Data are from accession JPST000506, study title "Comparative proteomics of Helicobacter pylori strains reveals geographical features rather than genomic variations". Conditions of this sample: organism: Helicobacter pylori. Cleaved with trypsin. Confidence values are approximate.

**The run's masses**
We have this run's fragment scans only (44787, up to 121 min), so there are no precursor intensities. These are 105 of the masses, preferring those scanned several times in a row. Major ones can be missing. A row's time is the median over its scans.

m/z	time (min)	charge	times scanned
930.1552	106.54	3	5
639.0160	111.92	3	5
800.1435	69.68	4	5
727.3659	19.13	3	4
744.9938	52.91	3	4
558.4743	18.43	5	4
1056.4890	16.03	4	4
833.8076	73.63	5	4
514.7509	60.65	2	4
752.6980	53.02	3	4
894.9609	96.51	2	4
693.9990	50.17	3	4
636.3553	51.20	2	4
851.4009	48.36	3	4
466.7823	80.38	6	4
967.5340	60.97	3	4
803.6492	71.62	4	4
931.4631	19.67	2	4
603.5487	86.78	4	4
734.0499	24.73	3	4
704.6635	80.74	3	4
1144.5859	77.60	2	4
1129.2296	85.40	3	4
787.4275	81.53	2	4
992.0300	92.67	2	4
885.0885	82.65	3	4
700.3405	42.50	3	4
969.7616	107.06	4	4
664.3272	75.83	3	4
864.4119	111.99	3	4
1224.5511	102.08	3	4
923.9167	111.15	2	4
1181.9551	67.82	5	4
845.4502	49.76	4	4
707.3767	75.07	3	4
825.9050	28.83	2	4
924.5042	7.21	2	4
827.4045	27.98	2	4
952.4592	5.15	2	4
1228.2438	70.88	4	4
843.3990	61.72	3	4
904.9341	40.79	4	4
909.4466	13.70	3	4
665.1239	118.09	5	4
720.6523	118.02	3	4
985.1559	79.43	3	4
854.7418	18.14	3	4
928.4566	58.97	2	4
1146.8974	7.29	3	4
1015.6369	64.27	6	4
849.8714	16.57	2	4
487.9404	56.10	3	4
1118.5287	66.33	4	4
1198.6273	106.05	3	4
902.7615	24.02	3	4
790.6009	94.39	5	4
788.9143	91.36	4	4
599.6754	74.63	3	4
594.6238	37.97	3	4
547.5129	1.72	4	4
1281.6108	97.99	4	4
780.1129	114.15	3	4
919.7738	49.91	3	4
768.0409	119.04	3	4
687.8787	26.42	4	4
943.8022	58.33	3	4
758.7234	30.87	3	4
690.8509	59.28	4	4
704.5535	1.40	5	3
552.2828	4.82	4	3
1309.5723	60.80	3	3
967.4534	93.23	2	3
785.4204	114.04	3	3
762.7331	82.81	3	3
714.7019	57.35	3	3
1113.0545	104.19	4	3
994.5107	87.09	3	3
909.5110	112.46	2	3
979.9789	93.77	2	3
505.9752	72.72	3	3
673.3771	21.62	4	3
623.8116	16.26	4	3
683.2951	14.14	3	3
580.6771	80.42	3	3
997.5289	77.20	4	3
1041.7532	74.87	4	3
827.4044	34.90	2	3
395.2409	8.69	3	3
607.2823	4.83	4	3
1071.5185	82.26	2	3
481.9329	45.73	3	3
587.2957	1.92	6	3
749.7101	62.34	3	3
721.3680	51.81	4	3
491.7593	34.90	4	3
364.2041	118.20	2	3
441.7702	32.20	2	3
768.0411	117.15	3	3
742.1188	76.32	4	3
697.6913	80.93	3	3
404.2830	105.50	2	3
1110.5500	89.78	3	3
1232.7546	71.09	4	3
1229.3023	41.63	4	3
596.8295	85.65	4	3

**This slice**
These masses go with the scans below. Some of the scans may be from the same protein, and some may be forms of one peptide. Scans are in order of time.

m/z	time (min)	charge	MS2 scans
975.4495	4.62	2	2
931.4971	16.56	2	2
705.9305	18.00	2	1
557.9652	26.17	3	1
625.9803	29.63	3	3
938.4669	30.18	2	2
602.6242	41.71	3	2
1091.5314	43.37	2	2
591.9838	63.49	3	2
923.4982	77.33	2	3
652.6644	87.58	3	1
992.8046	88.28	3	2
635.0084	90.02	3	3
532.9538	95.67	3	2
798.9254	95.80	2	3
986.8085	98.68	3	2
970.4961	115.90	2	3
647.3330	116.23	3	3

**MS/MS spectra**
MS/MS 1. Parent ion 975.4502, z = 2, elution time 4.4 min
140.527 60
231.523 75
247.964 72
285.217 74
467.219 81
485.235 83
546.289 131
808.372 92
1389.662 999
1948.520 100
Leading candidate: AGVDSMPGGGAEIFDEEIR (prob. 0.60) / something unlisted (prob. 0.40)
Protein: Aminodeoxyfutalosine synthase (mqnE, O25368), if the peptide is right
Peak identities:
ion	m/z
y4+	546.289
y6+	808.372
y13+	1389.662

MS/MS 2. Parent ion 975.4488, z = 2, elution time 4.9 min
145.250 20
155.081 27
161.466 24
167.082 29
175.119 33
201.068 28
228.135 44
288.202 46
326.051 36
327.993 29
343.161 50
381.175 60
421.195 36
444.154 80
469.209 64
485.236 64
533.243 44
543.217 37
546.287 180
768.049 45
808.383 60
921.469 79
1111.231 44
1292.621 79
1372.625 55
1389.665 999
Leading candidate: AGVDSMPGGGAEIFDEEIR (prob. 0.99)
Protein: Aminodeoxyfutalosine synthase (mqnE, O25368)
Peak identities:
ion	m/z
y1+	175.119
y2+	288.202
y4+	546.287
y6+	808.383
y7+	921.469
y12+	1292.621
y13+	1389.665
b3+	228.135
b4+	343.161
internal PG	155.081
internal PGGGAE	469.209

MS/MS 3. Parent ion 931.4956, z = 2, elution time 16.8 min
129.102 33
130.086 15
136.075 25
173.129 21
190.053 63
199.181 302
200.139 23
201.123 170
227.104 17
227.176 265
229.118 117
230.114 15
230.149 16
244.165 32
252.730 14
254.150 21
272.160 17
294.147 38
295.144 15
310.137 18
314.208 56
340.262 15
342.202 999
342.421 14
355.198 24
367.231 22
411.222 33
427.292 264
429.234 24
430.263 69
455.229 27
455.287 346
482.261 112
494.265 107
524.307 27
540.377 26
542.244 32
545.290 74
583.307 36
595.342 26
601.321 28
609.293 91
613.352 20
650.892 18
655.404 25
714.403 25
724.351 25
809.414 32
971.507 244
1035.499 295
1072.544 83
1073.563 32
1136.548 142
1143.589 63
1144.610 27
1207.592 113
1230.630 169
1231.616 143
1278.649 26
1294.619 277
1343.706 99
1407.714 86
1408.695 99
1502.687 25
Leading candidate: LIDIISATPETVDSLM[+15.9949]K (prob. 0.99)
Protein: Small ribosomal subunit protein uS10 (rpsJ, P66328)
Peak identities:
ion	m/z
y2+	294.147
y4+	494.265
y5+	609.293
y7+	809.414
y9+	1035.499
y10+	1136.548
y11+	1207.592
y12+	1294.619
y13+	1407.714
b2+	227.176
b3+	342.202
b4+	455.287
b6+	655.404
y1-H2O+	129.102
y1-NH3+	130.086
y2-CH4SO+	230.149
y4-CH4SO+	430.263
y5-CH4SO+	545.290
y9-CH4SO+	971.507
y10-CH4SO+	1072.544
y11-CH4SO+	1143.589
y12-CH4SO+	1230.630
y13-CH4SO+	1343.706
a2+	199.181
a3+	314.208
a4+	427.292
internal IS-CO	173.129
internal IS	201.123
internal PE	227.104
internal ID	229.118
internal ISA-H2O	254.150
internal ISA	272.160
internal DIIS	429.234
internal PETVD	542.244
y10-CH4SO+ isotope	1073.563
y11-CH4SO+ isotope	1144.610
y12-CH4SO+ isotope	1231.616
y13+ isotope	1408.695

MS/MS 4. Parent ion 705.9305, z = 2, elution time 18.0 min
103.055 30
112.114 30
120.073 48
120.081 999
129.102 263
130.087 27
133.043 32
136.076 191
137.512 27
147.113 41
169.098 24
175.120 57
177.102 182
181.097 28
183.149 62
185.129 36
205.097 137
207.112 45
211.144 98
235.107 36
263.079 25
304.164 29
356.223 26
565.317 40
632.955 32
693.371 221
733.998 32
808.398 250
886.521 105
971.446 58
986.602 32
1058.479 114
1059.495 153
Leading candidate: none found

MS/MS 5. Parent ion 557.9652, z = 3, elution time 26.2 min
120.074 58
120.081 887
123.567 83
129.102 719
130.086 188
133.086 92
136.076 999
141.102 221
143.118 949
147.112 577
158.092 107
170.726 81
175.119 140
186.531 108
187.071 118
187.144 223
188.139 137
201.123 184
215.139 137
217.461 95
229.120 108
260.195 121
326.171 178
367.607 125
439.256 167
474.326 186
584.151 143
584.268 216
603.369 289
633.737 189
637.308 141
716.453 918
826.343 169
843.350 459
Leading candidate: APSKDDNDILETLLK (prob. 0.99)
Protein: Transcription-repair-coupling factor (mfd, A0A7K1NZH9)
Peak identities:
ion	m/z
y1+	147.112
y2+	260.195
y3++	187.144
y4+	474.326
y5+	603.369
y6+	716.453
b8+	843.350
y1-H2O+	129.102
y1-NH3+	130.086
a2+	141.102

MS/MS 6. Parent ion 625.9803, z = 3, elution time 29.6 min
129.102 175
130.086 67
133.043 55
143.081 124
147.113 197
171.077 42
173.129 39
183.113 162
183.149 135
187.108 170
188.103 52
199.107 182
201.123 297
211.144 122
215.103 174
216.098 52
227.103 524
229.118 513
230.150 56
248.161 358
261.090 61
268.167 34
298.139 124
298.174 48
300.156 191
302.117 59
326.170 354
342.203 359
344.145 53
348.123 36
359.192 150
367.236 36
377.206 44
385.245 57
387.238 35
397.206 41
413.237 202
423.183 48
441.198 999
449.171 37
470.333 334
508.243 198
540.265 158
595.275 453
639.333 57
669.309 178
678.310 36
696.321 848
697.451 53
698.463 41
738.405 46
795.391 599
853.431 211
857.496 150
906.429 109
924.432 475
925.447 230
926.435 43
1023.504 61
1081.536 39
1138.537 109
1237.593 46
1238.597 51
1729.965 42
Leading candidate: LDLAPEVDVEVTSMETK (prob. 0.99)
Protein: Small ribosomal subunit protein uS10 (rpsJ, P66328)
Peak identities:
ion	m/z
y1+	147.113
y2+	248.161
y3+	377.206
y4+	508.243
y5+	595.275
y5++	298.139
y6+	696.321
y7+	795.391
y8+	924.432
y9+	1023.504
y10+	1138.537
y11+	1237.593
b2+	229.118
b3+	342.203
b4+	413.237
b6+	639.333
b7+	738.405
b8+	853.431
b10+	1081.536
y1-H2O+	129.102
y1-NH3+	130.086
y2-H2O+	230.150
y3-H2O+	359.192
y6-H2O+	678.310
y8-H2O+	906.429
a2+	201.123
a4+	385.245
internal VD-CO	187.108
internal PE-CO	199.107
internal VD	215.103
internal PE	227.103
internal ME	261.090
internal DLA	300.156
internal PEV	326.170
internal EVD	344.145
internal SME	348.123
internal DLAP	397.206
internal PEVD	441.198
internal TSME	449.171
internal PEVDV	540.265
internal PEVDVE	669.309
y8+ isotope	925.447
y8+ 2nd isotope	926.435
y11+ isotope	1238.597

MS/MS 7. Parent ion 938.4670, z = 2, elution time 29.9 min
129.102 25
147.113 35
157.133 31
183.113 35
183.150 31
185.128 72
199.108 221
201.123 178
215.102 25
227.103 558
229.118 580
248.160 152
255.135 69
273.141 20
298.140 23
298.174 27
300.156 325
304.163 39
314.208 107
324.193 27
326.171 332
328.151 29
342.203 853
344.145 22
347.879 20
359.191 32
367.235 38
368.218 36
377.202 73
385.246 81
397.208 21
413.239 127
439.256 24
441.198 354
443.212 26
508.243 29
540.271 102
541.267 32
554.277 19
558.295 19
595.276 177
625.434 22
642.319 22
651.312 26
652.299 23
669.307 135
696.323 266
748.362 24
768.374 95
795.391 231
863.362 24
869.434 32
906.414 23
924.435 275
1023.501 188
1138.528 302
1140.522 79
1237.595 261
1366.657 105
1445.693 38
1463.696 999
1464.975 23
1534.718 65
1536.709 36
The same neutral mass as scan 6, in a different charge state and at about the same time. Recurring here: that scan's y4+, y5+, y6+, y7+, y8+, y9+, y10+ and y11+.
Leading candidate: LDLAPEVDVEVTSMETK (prob. 0.99)
Protein: Small ribosomal subunit protein uS10 (rpsJ, P66328)
Peak identities:
ion	m/z
y1+	147.113
y2+	248.160
y3+	377.202
y4+	508.243
y5+	595.276
y6+	696.323
y7+	795.391
y8+	924.435
y9+	1023.501
y10+	1138.528
y11+	1237.595
y13+	1463.696
y14+	1534.718
b2+	229.118
b3+	342.203
b4+	413.239
y1-H2O+	129.102
y3-H2O+	359.191
y8-H2O+	906.414
y13-H2O+	1445.693
b3-H2O+	324.193
a2+	201.123
a3+	314.208
a4+	385.246
internal LA-CO	157.133
internal LA	185.128
internal PE-CO	199.108
internal VD	215.102
internal PE	227.103
internal APE	298.140
internal DLA	300.156
internal PEV	326.171
internal EVD	344.145
internal DLAP	397.208
internal PEVD	441.198
internal EVDV	443.212
internal PEVDV	540.271
internal PEVDVE	669.307
internal PEVDV isotope	541.267

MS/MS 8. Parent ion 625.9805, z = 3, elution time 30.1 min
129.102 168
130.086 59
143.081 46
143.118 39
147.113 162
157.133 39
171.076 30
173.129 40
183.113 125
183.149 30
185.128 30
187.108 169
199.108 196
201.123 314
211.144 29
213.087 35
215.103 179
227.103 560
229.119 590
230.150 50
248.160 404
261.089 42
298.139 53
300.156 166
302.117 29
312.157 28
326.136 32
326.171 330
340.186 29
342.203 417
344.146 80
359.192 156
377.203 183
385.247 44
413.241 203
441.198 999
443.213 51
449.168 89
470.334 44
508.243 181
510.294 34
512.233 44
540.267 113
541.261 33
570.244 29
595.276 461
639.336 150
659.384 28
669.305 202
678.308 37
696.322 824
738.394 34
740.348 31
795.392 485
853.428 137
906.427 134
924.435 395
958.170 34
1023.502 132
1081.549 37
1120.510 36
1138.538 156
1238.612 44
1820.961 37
Same neutral mass as scan 7, in a different charge state and at about the same time. Recurring here: scan 7's y3+, y4+, y5+, y6+, y7+, y8+, y9+ and y10+.
Leading candidate: LDLAPEVDVEVTSMETK (prob. 0.99)
Protein: Small ribosomal subunit protein uS10 (rpsJ, P66328)
Peak identities:
ion	m/z
y1+	147.113
y2+	248.160
y3+	377.203
y4+	508.243
y5+	595.276
y5++	298.139
y6+	696.322
y7+	795.392
y8+	924.435
y9+	1023.502
y10+	1138.538
b2+	229.119
b3+	342.203
b4+	413.241
b5+	510.294
b6+	639.336
b8+	853.428
b10+	1081.549
y1-H2O+	129.102
y1-NH3+	130.086
y2-H2O+	230.150
y3-H2O+	359.192
y6-H2O+	678.308
y8-H2O+	906.427
y10-H2O+	1120.510
a2+	201.123
a4+	385.247
internal LA-CO	157.133
internal LA	185.128
internal VD-CO	187.108
internal PE-CO	199.108
internal VD	215.103
internal PE	227.103
internal ME	261.089
internal DLA	300.156
internal EVD-H2O	326.136
internal PEV	326.171
internal EVD	344.146
internal PEVD	441.198
internal EVDV	443.213
internal TSME	449.168
internal PEVDV	540.267
internal PEVDVE	669.305
internal PEVDV isotope	541.261

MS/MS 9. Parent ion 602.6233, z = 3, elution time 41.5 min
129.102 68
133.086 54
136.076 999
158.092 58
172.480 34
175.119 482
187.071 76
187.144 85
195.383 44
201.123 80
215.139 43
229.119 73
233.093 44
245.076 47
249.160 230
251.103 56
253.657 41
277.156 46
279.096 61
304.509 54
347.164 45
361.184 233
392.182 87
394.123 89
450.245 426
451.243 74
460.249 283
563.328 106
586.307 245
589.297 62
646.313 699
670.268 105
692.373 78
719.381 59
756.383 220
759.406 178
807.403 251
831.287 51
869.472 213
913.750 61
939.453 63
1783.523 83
Leading candidate: LYDYDLYTLGEVADR (prob. 0.99)
Protein: Aminodeoxyfutalosine synthase (mqnE, O25368)
Peak identities:
ion	m/z
y1+	175.119
y3+	361.184
y4+	460.249
y5+	589.297
y6+	646.313
y7+	759.406
b2+	277.156
b3+	392.182
b5+	670.268
y1-NH3+	158.092
a2+	249.160
internal GE	187.071
internal TL-CO	187.144
internal TL	215.139
internal YD-CO	251.103
internal YD	279.096
internal DYD	394.123
immonium Y	136.076
Probably co-isolated: VEEREILMDELGAFR/3 at m/z 602.97, with b2+ 229.119, y4+ 450.245, y5+ 563.328, y6+ 692.373, b6+ 756.383, y7+ 807.403, b7+ 869.472

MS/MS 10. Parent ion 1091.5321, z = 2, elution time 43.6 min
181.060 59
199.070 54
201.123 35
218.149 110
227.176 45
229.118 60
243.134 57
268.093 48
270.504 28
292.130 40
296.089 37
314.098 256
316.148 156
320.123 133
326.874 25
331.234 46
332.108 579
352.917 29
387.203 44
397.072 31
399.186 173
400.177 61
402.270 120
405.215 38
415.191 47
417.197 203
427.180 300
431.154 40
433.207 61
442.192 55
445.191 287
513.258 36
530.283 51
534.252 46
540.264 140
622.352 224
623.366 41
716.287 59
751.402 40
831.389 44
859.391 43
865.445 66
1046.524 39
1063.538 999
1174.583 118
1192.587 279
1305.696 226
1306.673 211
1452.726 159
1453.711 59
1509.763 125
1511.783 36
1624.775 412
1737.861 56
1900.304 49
Leading candidate: VESEIDFLKELQDQETMK (prob. 0.90)
Protein: Restriction endonuclease subunit R (AA973_06220, A0A1A9H9W6)
Peak identities:
ion	m/z
y12+	1509.763
y13+	1624.775
y14+	1737.861
b2+	229.118
b3+	316.148
b4+	445.191
b4-H2O+	427.180
b5-H2O+	540.264
a2+	201.123
a4+	417.197

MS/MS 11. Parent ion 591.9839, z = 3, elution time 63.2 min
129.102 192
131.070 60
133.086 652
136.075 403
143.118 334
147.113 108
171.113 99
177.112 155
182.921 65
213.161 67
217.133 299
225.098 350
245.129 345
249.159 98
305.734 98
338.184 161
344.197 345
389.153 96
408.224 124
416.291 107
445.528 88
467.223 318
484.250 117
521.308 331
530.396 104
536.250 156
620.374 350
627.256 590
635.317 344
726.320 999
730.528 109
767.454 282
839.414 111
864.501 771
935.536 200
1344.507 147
Leading candidate: SHIEC[+57.0215]VIAPFVLNFK (prob. 0.99)
Protein: Transcription-repair-coupling factor (mfd, A0A7K1NZH9)
Peak identities:
ion	m/z
y1+	147.113
y3+	408.224
y4+	521.308
y5+	620.374
y6+	767.454
y7+	864.501
y8+	935.536
b2+	225.098
b3+	338.184
b4+	467.223
b5+	627.256
b6+	726.320
b7+	839.414
y1-H2O+	129.102
internal VI	213.161
internal PF-CO	217.133
internal PF	245.129
internal PFV	344.197
internal EC[+57.0215]V	389.153

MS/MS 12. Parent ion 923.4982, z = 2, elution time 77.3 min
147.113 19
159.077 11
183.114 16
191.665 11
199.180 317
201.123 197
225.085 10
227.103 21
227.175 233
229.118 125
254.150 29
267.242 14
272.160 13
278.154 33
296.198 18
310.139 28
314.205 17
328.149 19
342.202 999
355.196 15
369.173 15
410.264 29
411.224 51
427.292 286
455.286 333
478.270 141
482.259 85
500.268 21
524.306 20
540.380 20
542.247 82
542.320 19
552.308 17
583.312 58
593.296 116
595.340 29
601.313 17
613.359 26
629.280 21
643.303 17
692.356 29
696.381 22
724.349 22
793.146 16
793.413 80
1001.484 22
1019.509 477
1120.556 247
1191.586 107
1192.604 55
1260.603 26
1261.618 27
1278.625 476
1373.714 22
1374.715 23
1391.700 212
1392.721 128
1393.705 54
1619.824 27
Relative to scan 3, the neutral mass is about 15.99 Da lighter. Shared peaks include scan 3's b2+, b3+ and b4+. Shifted by that mass: scan 3's y2+ to 278.154, y4+ to 478.270, y5+ to 593.296, y7+ to 793.413, y9+ to 1019.509.
Leading candidate: LIDIISATPETVDSLMK (prob. 0.99)
Protein: Small ribosomal subunit protein uS10 (rpsJ, P66328)
Peak identities:
ion	m/z
y1+	147.113
y2+	278.154
y4+	478.270
y5+	593.296
y7+	793.413
y9+	1019.509
y10+	1120.556
y11+	1191.586
y12+	1278.625
y13+	1391.700
y15+	1619.824
b2+	227.175
b3+	342.202
b4+	455.286
a2+	199.180
a3+	314.205
a4+	427.292
internal SA	159.077
internal IS-H2O	183.114
internal IS	201.123
internal PE	227.103
internal ID	229.118
internal ISA-H2O	254.150
internal ISA	272.160
internal TPE-H2O	310.139
internal TPE	328.149
internal PETVD	542.247
internal PETVDS	629.280
y11+ isotope	1192.604
y13+ isotope	1392.721
y13+ 2nd isotope	1393.705

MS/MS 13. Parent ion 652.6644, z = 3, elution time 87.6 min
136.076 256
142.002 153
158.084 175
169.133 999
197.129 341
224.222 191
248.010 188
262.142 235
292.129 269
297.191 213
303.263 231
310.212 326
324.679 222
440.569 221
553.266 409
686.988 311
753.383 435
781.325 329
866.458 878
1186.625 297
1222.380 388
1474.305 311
Leading candidate: DM[+15.9949]GSFNIPVIITVYQDK (prob. 0.90)
Protein: Large ribosomal subunit protein uL11 (rplK, P66052)
Peak identities:
ion	m/z
y2+	262.142
y4+	553.266
y6+	753.383
y7+	866.458
b7+	781.325
internal GSF	292.129
internal IPV	310.212
immonium Y	136.076

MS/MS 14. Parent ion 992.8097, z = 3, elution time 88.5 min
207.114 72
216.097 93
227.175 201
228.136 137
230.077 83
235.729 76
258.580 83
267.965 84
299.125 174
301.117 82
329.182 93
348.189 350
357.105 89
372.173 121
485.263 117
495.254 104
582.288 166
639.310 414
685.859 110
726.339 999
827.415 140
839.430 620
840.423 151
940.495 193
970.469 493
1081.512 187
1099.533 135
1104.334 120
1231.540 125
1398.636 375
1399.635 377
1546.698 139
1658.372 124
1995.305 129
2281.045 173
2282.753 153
Leading candidate: LLEELDNIANTTSFNGQQM[+15.9949]LSGSFSNK via the M+2 peak (prob. 0.85) / something unlisted (prob. 0.15)
Protein: Flagellin B (flaB, Q07911)
Peak identities:
ion	m/z
y3+	348.189
y4+	495.254
y5+	582.288
y6+	639.310
y7+	726.339
y8+	839.430
b2+	227.175
b4+	485.263
b7+	827.415
b8+	940.495
internal NT	216.097
internal NI	228.136
internal DN	230.077
internal LEE	372.173
y8+ isotope	840.423

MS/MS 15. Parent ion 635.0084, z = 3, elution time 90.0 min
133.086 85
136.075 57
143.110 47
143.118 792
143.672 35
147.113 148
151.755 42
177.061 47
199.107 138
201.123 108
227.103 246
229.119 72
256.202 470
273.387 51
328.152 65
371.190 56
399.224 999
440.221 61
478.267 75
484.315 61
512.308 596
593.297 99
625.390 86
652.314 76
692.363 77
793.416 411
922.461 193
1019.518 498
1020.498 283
Compared with scan 12, the neutral mass is about 57.02 Da heavier. Shared peaks include scan 12's y1+, y4+, y5+, y7+ and y9+. Moved by the same mass: scan 12's b3+ to 399.224, b4+ to 512.308.
Leading candidate: [+57.0215]-LIDIISATPETVDSLMK (prob. 0.75) / something unlisted (prob. 0.25)
Protein: Small ribosomal subunit protein uS10 (rpsJ, P66328), if the peptide is right
Peak identities:
ion	m/z
y1+	147.113
y4+	478.267
y5+	593.297
y6+	692.363
y7+	793.416
y8+	922.461
y9+	1019.518
b3+	399.224
b4+	512.308
b5+	625.390
a1+	143.118
a2+	256.202
a4+	484.315
internal TP	199.107
internal IS	201.123
internal PE	227.103
internal ID	229.119
internal TPE	328.152

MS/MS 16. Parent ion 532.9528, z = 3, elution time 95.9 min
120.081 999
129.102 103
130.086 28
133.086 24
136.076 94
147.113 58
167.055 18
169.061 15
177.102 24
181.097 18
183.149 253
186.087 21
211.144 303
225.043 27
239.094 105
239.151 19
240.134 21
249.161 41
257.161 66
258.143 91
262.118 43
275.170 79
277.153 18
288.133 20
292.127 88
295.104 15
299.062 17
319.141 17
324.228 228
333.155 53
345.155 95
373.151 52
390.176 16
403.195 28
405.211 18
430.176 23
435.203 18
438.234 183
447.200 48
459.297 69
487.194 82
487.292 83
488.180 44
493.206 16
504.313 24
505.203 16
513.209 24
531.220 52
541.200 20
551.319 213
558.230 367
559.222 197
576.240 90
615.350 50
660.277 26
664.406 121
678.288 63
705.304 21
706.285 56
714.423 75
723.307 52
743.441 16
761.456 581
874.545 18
Leading candidate: EGGFNAFIPLLYQK (prob. 0.99)
Protein: Aminodeoxyfutalosine synthase (mqnE, O25368)
Peak identities:
ion	m/z
y1+	147.113
y2+	275.170
y3+	438.234
y4+	551.319
y5+	664.406
y6+	761.456
y7+	874.545
b5+	505.203
b6+	576.240
b7+	723.307
y1-H2O+	129.102
y1-NH3+	130.086
y2-H2O+	257.161
y2-NH3+	258.143
b2-H2O+	169.061
b4-H2O+	373.151
b5-H2O+	487.194
b5-NH3+	488.180
b6-H2O+	558.230
b6-NH3+	559.222
b7-H2O+	705.304
b7-NH3+	706.285
internal IP-CO	183.149
internal NA	186.087
internal IP	211.144
internal LY-CO	249.161
internal FN	262.118
internal LY	277.153
internal YQ	292.127
internal GFN	319.141
internal IPL	324.228
internal FNA	333.155
internal GFNA	390.176
internal LYQ	405.211
internal PLLY	487.292
internal PLLYQ	615.350
immonium F	120.081
immonium Y	136.076

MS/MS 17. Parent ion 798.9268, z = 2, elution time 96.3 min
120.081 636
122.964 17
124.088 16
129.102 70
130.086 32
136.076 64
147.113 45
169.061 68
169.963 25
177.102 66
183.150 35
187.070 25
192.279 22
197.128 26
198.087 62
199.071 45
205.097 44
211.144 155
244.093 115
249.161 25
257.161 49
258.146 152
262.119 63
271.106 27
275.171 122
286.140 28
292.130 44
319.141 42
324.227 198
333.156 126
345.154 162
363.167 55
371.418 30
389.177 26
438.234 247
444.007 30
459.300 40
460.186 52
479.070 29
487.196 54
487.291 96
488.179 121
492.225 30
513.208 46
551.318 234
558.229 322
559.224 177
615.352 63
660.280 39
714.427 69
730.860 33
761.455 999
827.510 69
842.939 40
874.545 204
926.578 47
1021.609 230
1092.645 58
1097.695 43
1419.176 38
The same neutral mass as scan 16, at another charge and at about the same time. The peaks in common include scan 16's y1+, y2+, y3+, y4+, y6+ and y7+.
Leading candidate: EGGFNAFIPLLYQK (prob. 0.99)
Protein: Aminodeoxyfutalosine synthase (mqnE, O25368)
Peak identities:
ion	m/z
y1+	147.113
y2+	275.171
y3+	438.234
y4+	551.318
y6+	761.455
y7+	874.545
y8+	1021.609
y9+	1092.645
b2+	187.070
b3+	244.093
y1-H2O+	129.102
y1-NH3+	130.086
y2-H2O+	257.161
y2-NH3+	258.146
b2-H2O+	169.061
b5-H2O+	487.196
b5-NH3+	488.179
b6-H2O+	558.229
internal GF-CO	177.102
internal IP-CO	183.150
internal GF	205.097
internal IP	211.144
internal FN	262.119
internal YQ	292.130
internal GFN	319.141
internal IPL	324.227
internal FNA	333.156
internal PLLY	487.291
internal PLLYQ	615.352
immonium F	120.081
immonium Y	136.076
b6-H2O+ isotope	559.224

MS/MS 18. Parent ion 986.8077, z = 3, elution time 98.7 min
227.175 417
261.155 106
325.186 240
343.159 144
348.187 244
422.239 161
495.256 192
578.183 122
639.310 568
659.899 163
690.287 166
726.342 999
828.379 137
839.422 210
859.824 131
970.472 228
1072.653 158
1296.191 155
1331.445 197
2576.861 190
Leading candidate: LLEELDNIANTTSFNGQQMLSGSFSNK (prob. 0.90)
Protein: Flagellin B (flaB, Q07911)
Peak identities:
ion	m/z
y2+	261.155
y3+	348.187
y4+	495.256
y6+	639.310
y7+	726.342
y8+	839.422
y9+	970.472
b2+	227.175
internal LDN	343.159

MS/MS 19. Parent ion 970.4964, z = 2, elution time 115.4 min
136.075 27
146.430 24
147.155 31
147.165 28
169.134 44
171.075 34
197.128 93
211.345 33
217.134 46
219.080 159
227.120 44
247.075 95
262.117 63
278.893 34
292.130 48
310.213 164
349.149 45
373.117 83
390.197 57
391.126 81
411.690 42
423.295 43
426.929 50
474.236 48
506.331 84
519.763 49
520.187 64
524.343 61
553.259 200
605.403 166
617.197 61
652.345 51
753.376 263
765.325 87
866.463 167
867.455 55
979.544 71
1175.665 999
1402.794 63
Compared with scan 13, this peptide measures about 15.99 Da lighter. The peaks in common include scan 13's y4+, y6+ and y7+. Moved by the same mass: that scan's b7+ to 765.325.
Leading candidate: DMGSFNIPVIITVYQDK (prob. 0.99)
Protein: Large ribosomal subunit protein uL11 (rplK, P66052)
Peak identities:
ion	m/z
y3+	390.197
y4+	553.259
y6+	753.376
y7+	866.463
y8+	979.544
y10+	1175.665
y12+	1402.794
b2+	247.075
b4+	391.126
b7+	765.325
b4-H2O+	373.117
b5-H2O+	520.187
a2+	219.080
internal PV-CO	169.134
internal PV	197.128
internal FN	262.117
internal YQ	292.130
internal IPV	310.213
internal SFN	349.149
internal IPVI	423.295
internal PVIIT	524.343
immonium Y	136.075
y7+ isotope	867.455

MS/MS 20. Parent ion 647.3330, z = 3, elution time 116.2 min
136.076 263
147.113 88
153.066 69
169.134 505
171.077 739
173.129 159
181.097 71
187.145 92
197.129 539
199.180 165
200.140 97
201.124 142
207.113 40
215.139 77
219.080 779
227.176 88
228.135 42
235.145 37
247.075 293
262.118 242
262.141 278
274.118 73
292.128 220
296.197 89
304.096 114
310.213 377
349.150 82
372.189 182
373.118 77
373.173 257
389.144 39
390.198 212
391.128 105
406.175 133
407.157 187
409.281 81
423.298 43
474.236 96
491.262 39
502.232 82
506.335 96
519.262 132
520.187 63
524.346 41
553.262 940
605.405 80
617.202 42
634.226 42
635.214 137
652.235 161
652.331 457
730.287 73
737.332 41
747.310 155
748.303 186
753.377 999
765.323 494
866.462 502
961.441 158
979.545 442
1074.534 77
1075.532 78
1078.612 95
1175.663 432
Same neutral mass as scan 19, at another charge. Shared peaks include that scan's b4+, b7+, y3+, y4+, y6+, y7+, y8+ and y10+.
Leading candidate: DMGSFNIPVIITVYQDK (prob. 0.99)
Protein: Large ribosomal subunit protein uL11 (rplK, P66052)
Peak identities:
ion	m/z
y1+	147.113
y2+	262.141
y3+	390.198
y4+	553.262
y5+	652.331
y6+	753.377
y7+	866.462
y8+	979.545
y9+	1078.612
y10+	1175.663
b2+	247.075
b3+	304.096
b4+	391.128
b6+	652.235
b7+	765.323
b9+	961.441
b10+	1074.534
y3-H2O+	372.189
y3-NH3+	373.173
b4-H2O+	373.118
b5-H2O+	520.187
b6-H2O+	634.226
b6-NH3+	635.214
b7-H2O+	747.310
b7-NH3+	748.303
a2+	219.080
a7+	737.332
internal PV-CO	169.134
internal TV-CO	173.129
internal IT-CO	187.145
internal PV	197.129
internal II-CO	199.180
internal NI-CO	200.140
internal TV	201.124
internal IT	215.139
internal II	227.176
internal NI	228.135
internal FN	262.118
internal YQ	292.128
internal IPV	310.213
internal SFN	349.150
internal GSFN	406.175
internal YQD	407.157
internal IPVI	423.298
internal PVIIT	524.346
immonium Y	136.076
b10+ isotope	1075.532

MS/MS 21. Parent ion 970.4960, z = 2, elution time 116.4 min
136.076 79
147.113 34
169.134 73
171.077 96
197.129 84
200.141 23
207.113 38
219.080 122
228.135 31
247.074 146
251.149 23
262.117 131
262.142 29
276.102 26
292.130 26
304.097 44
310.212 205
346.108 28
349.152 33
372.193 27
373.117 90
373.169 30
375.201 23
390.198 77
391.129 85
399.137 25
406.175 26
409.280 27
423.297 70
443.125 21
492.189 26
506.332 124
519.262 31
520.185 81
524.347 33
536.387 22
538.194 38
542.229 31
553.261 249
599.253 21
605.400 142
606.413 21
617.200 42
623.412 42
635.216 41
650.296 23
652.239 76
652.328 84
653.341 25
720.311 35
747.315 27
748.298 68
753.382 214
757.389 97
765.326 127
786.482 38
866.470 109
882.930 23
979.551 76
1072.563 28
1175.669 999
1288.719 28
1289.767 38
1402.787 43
Same neutral mass as scan 20, at another charge and at about the same time. Shared peaks include that scan's y2+, y3+, y4+, y5+, y6+, y7+, y8+ and y10+.
Leading candidate: DMGSFNIPVIITVYQDK (prob. 0.99)
Protein: Large ribosomal subunit protein uL11 (rplK, P66052)
Peak identities:
ion	m/z
y1+	147.113
y2+	262.142
y3+	390.198
y4+	553.261
y5+	652.328
y6+	753.382
y7+	866.470
y8+	979.551
y10+	1175.669
y12+	1402.787
b2+	247.074
b3+	304.097
b4+	391.129
b5+	538.194
b6+	652.239
b7+	765.326
y3-H2O+	372.193
y3-NH3+	373.169
b4-H2O+	373.117
b5-H2O+	520.185
b6-NH3+	635.216
b7-H2O+	747.315
b7-NH3+	748.298
a2+	219.080
a3+	276.102
internal PV-CO	169.134
internal PV	197.129
internal NI-CO	200.141
internal NI	228.135
internal FN	262.117
internal YQ	292.130
internal IPV	310.212
internal SFN	349.152
internal FNI	375.201
internal GSFN	406.175
internal IPVI	423.297
internal PVIIT	524.347
internal PVIITV	623.412
immonium Y	136.076
y5+ isotope	653.341

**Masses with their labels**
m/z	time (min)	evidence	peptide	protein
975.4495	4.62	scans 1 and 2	AGVDSMPGGGAEIFDEEIR	mqnE
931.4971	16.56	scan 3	LIDIISATPETVDSLM[+15.9949]K	rpsJ
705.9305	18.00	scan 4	unknown	-
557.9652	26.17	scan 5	APSKDDNDILETLLK	mfd
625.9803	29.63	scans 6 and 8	LDLAPEVDVEVTSMETK	rpsJ
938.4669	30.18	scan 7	LDLAPEVDVEVTSMETK	rpsJ
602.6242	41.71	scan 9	LYDYDLYTLGEVADR	mqnE
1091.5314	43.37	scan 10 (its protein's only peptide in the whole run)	VESEIDFLKELQDQETMK	Restriction endonuclease subunit R (A0A1A9H9W6) (rests on one peptide)
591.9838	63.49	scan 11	SHIEC[+57.0215]VIAPFVLNFK	mfd
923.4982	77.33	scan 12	LIDIISATPETVDSLMK	rpsJ
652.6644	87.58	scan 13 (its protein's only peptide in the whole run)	DM[+15.9949]GSFNIPVIITVYQDK	rplK (rests on one peptide)
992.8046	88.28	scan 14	LLEELDNIANTTSFNGQQM[+15.9949]LSGSFSNK via the M+2 peak	flaB
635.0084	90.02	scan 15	[+57.0215]-LIDIISATPETVDSLMK (uncertain)	rpsJ, if the peptide is right
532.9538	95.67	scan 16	EGGFNAFIPLLYQK	mqnE
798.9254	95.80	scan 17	EGGFNAFIPLLYQK	mqnE
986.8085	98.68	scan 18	LLEELDNIANTTSFNGQQMLSGSFSNK	flaB
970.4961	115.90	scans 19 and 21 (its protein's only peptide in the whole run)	DMGSFNIPVIITVYQDK	rplK (rests on one peptide)
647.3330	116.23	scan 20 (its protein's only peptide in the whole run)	DMGSFNIPVIITVYQDK	rplK (rests on one peptide)

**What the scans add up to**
- Scans 2, 9, 16 and 17: 3 peptides of Aminodeoxyfutalosine synthase (mqnE, O25368). These scans cover residues 21-35, 160-178 and 241-254 of its 360 residues. Scan 1 may belong here too.
- Scans 3, 6, 7, 8 and 12: 2 peptides of Small ribosomal subunit protein uS10 (rpsJ, P66328). These scans cover residues 71-104 of its 104 residues. Scan 15 may belong here too.
- Scans 5 and 11: 2 peptides of Transcription-repair-coupling factor (mfd, A0A7K1NZH9). These scans cover residues 319-333 and 974-988 of its 999 residues.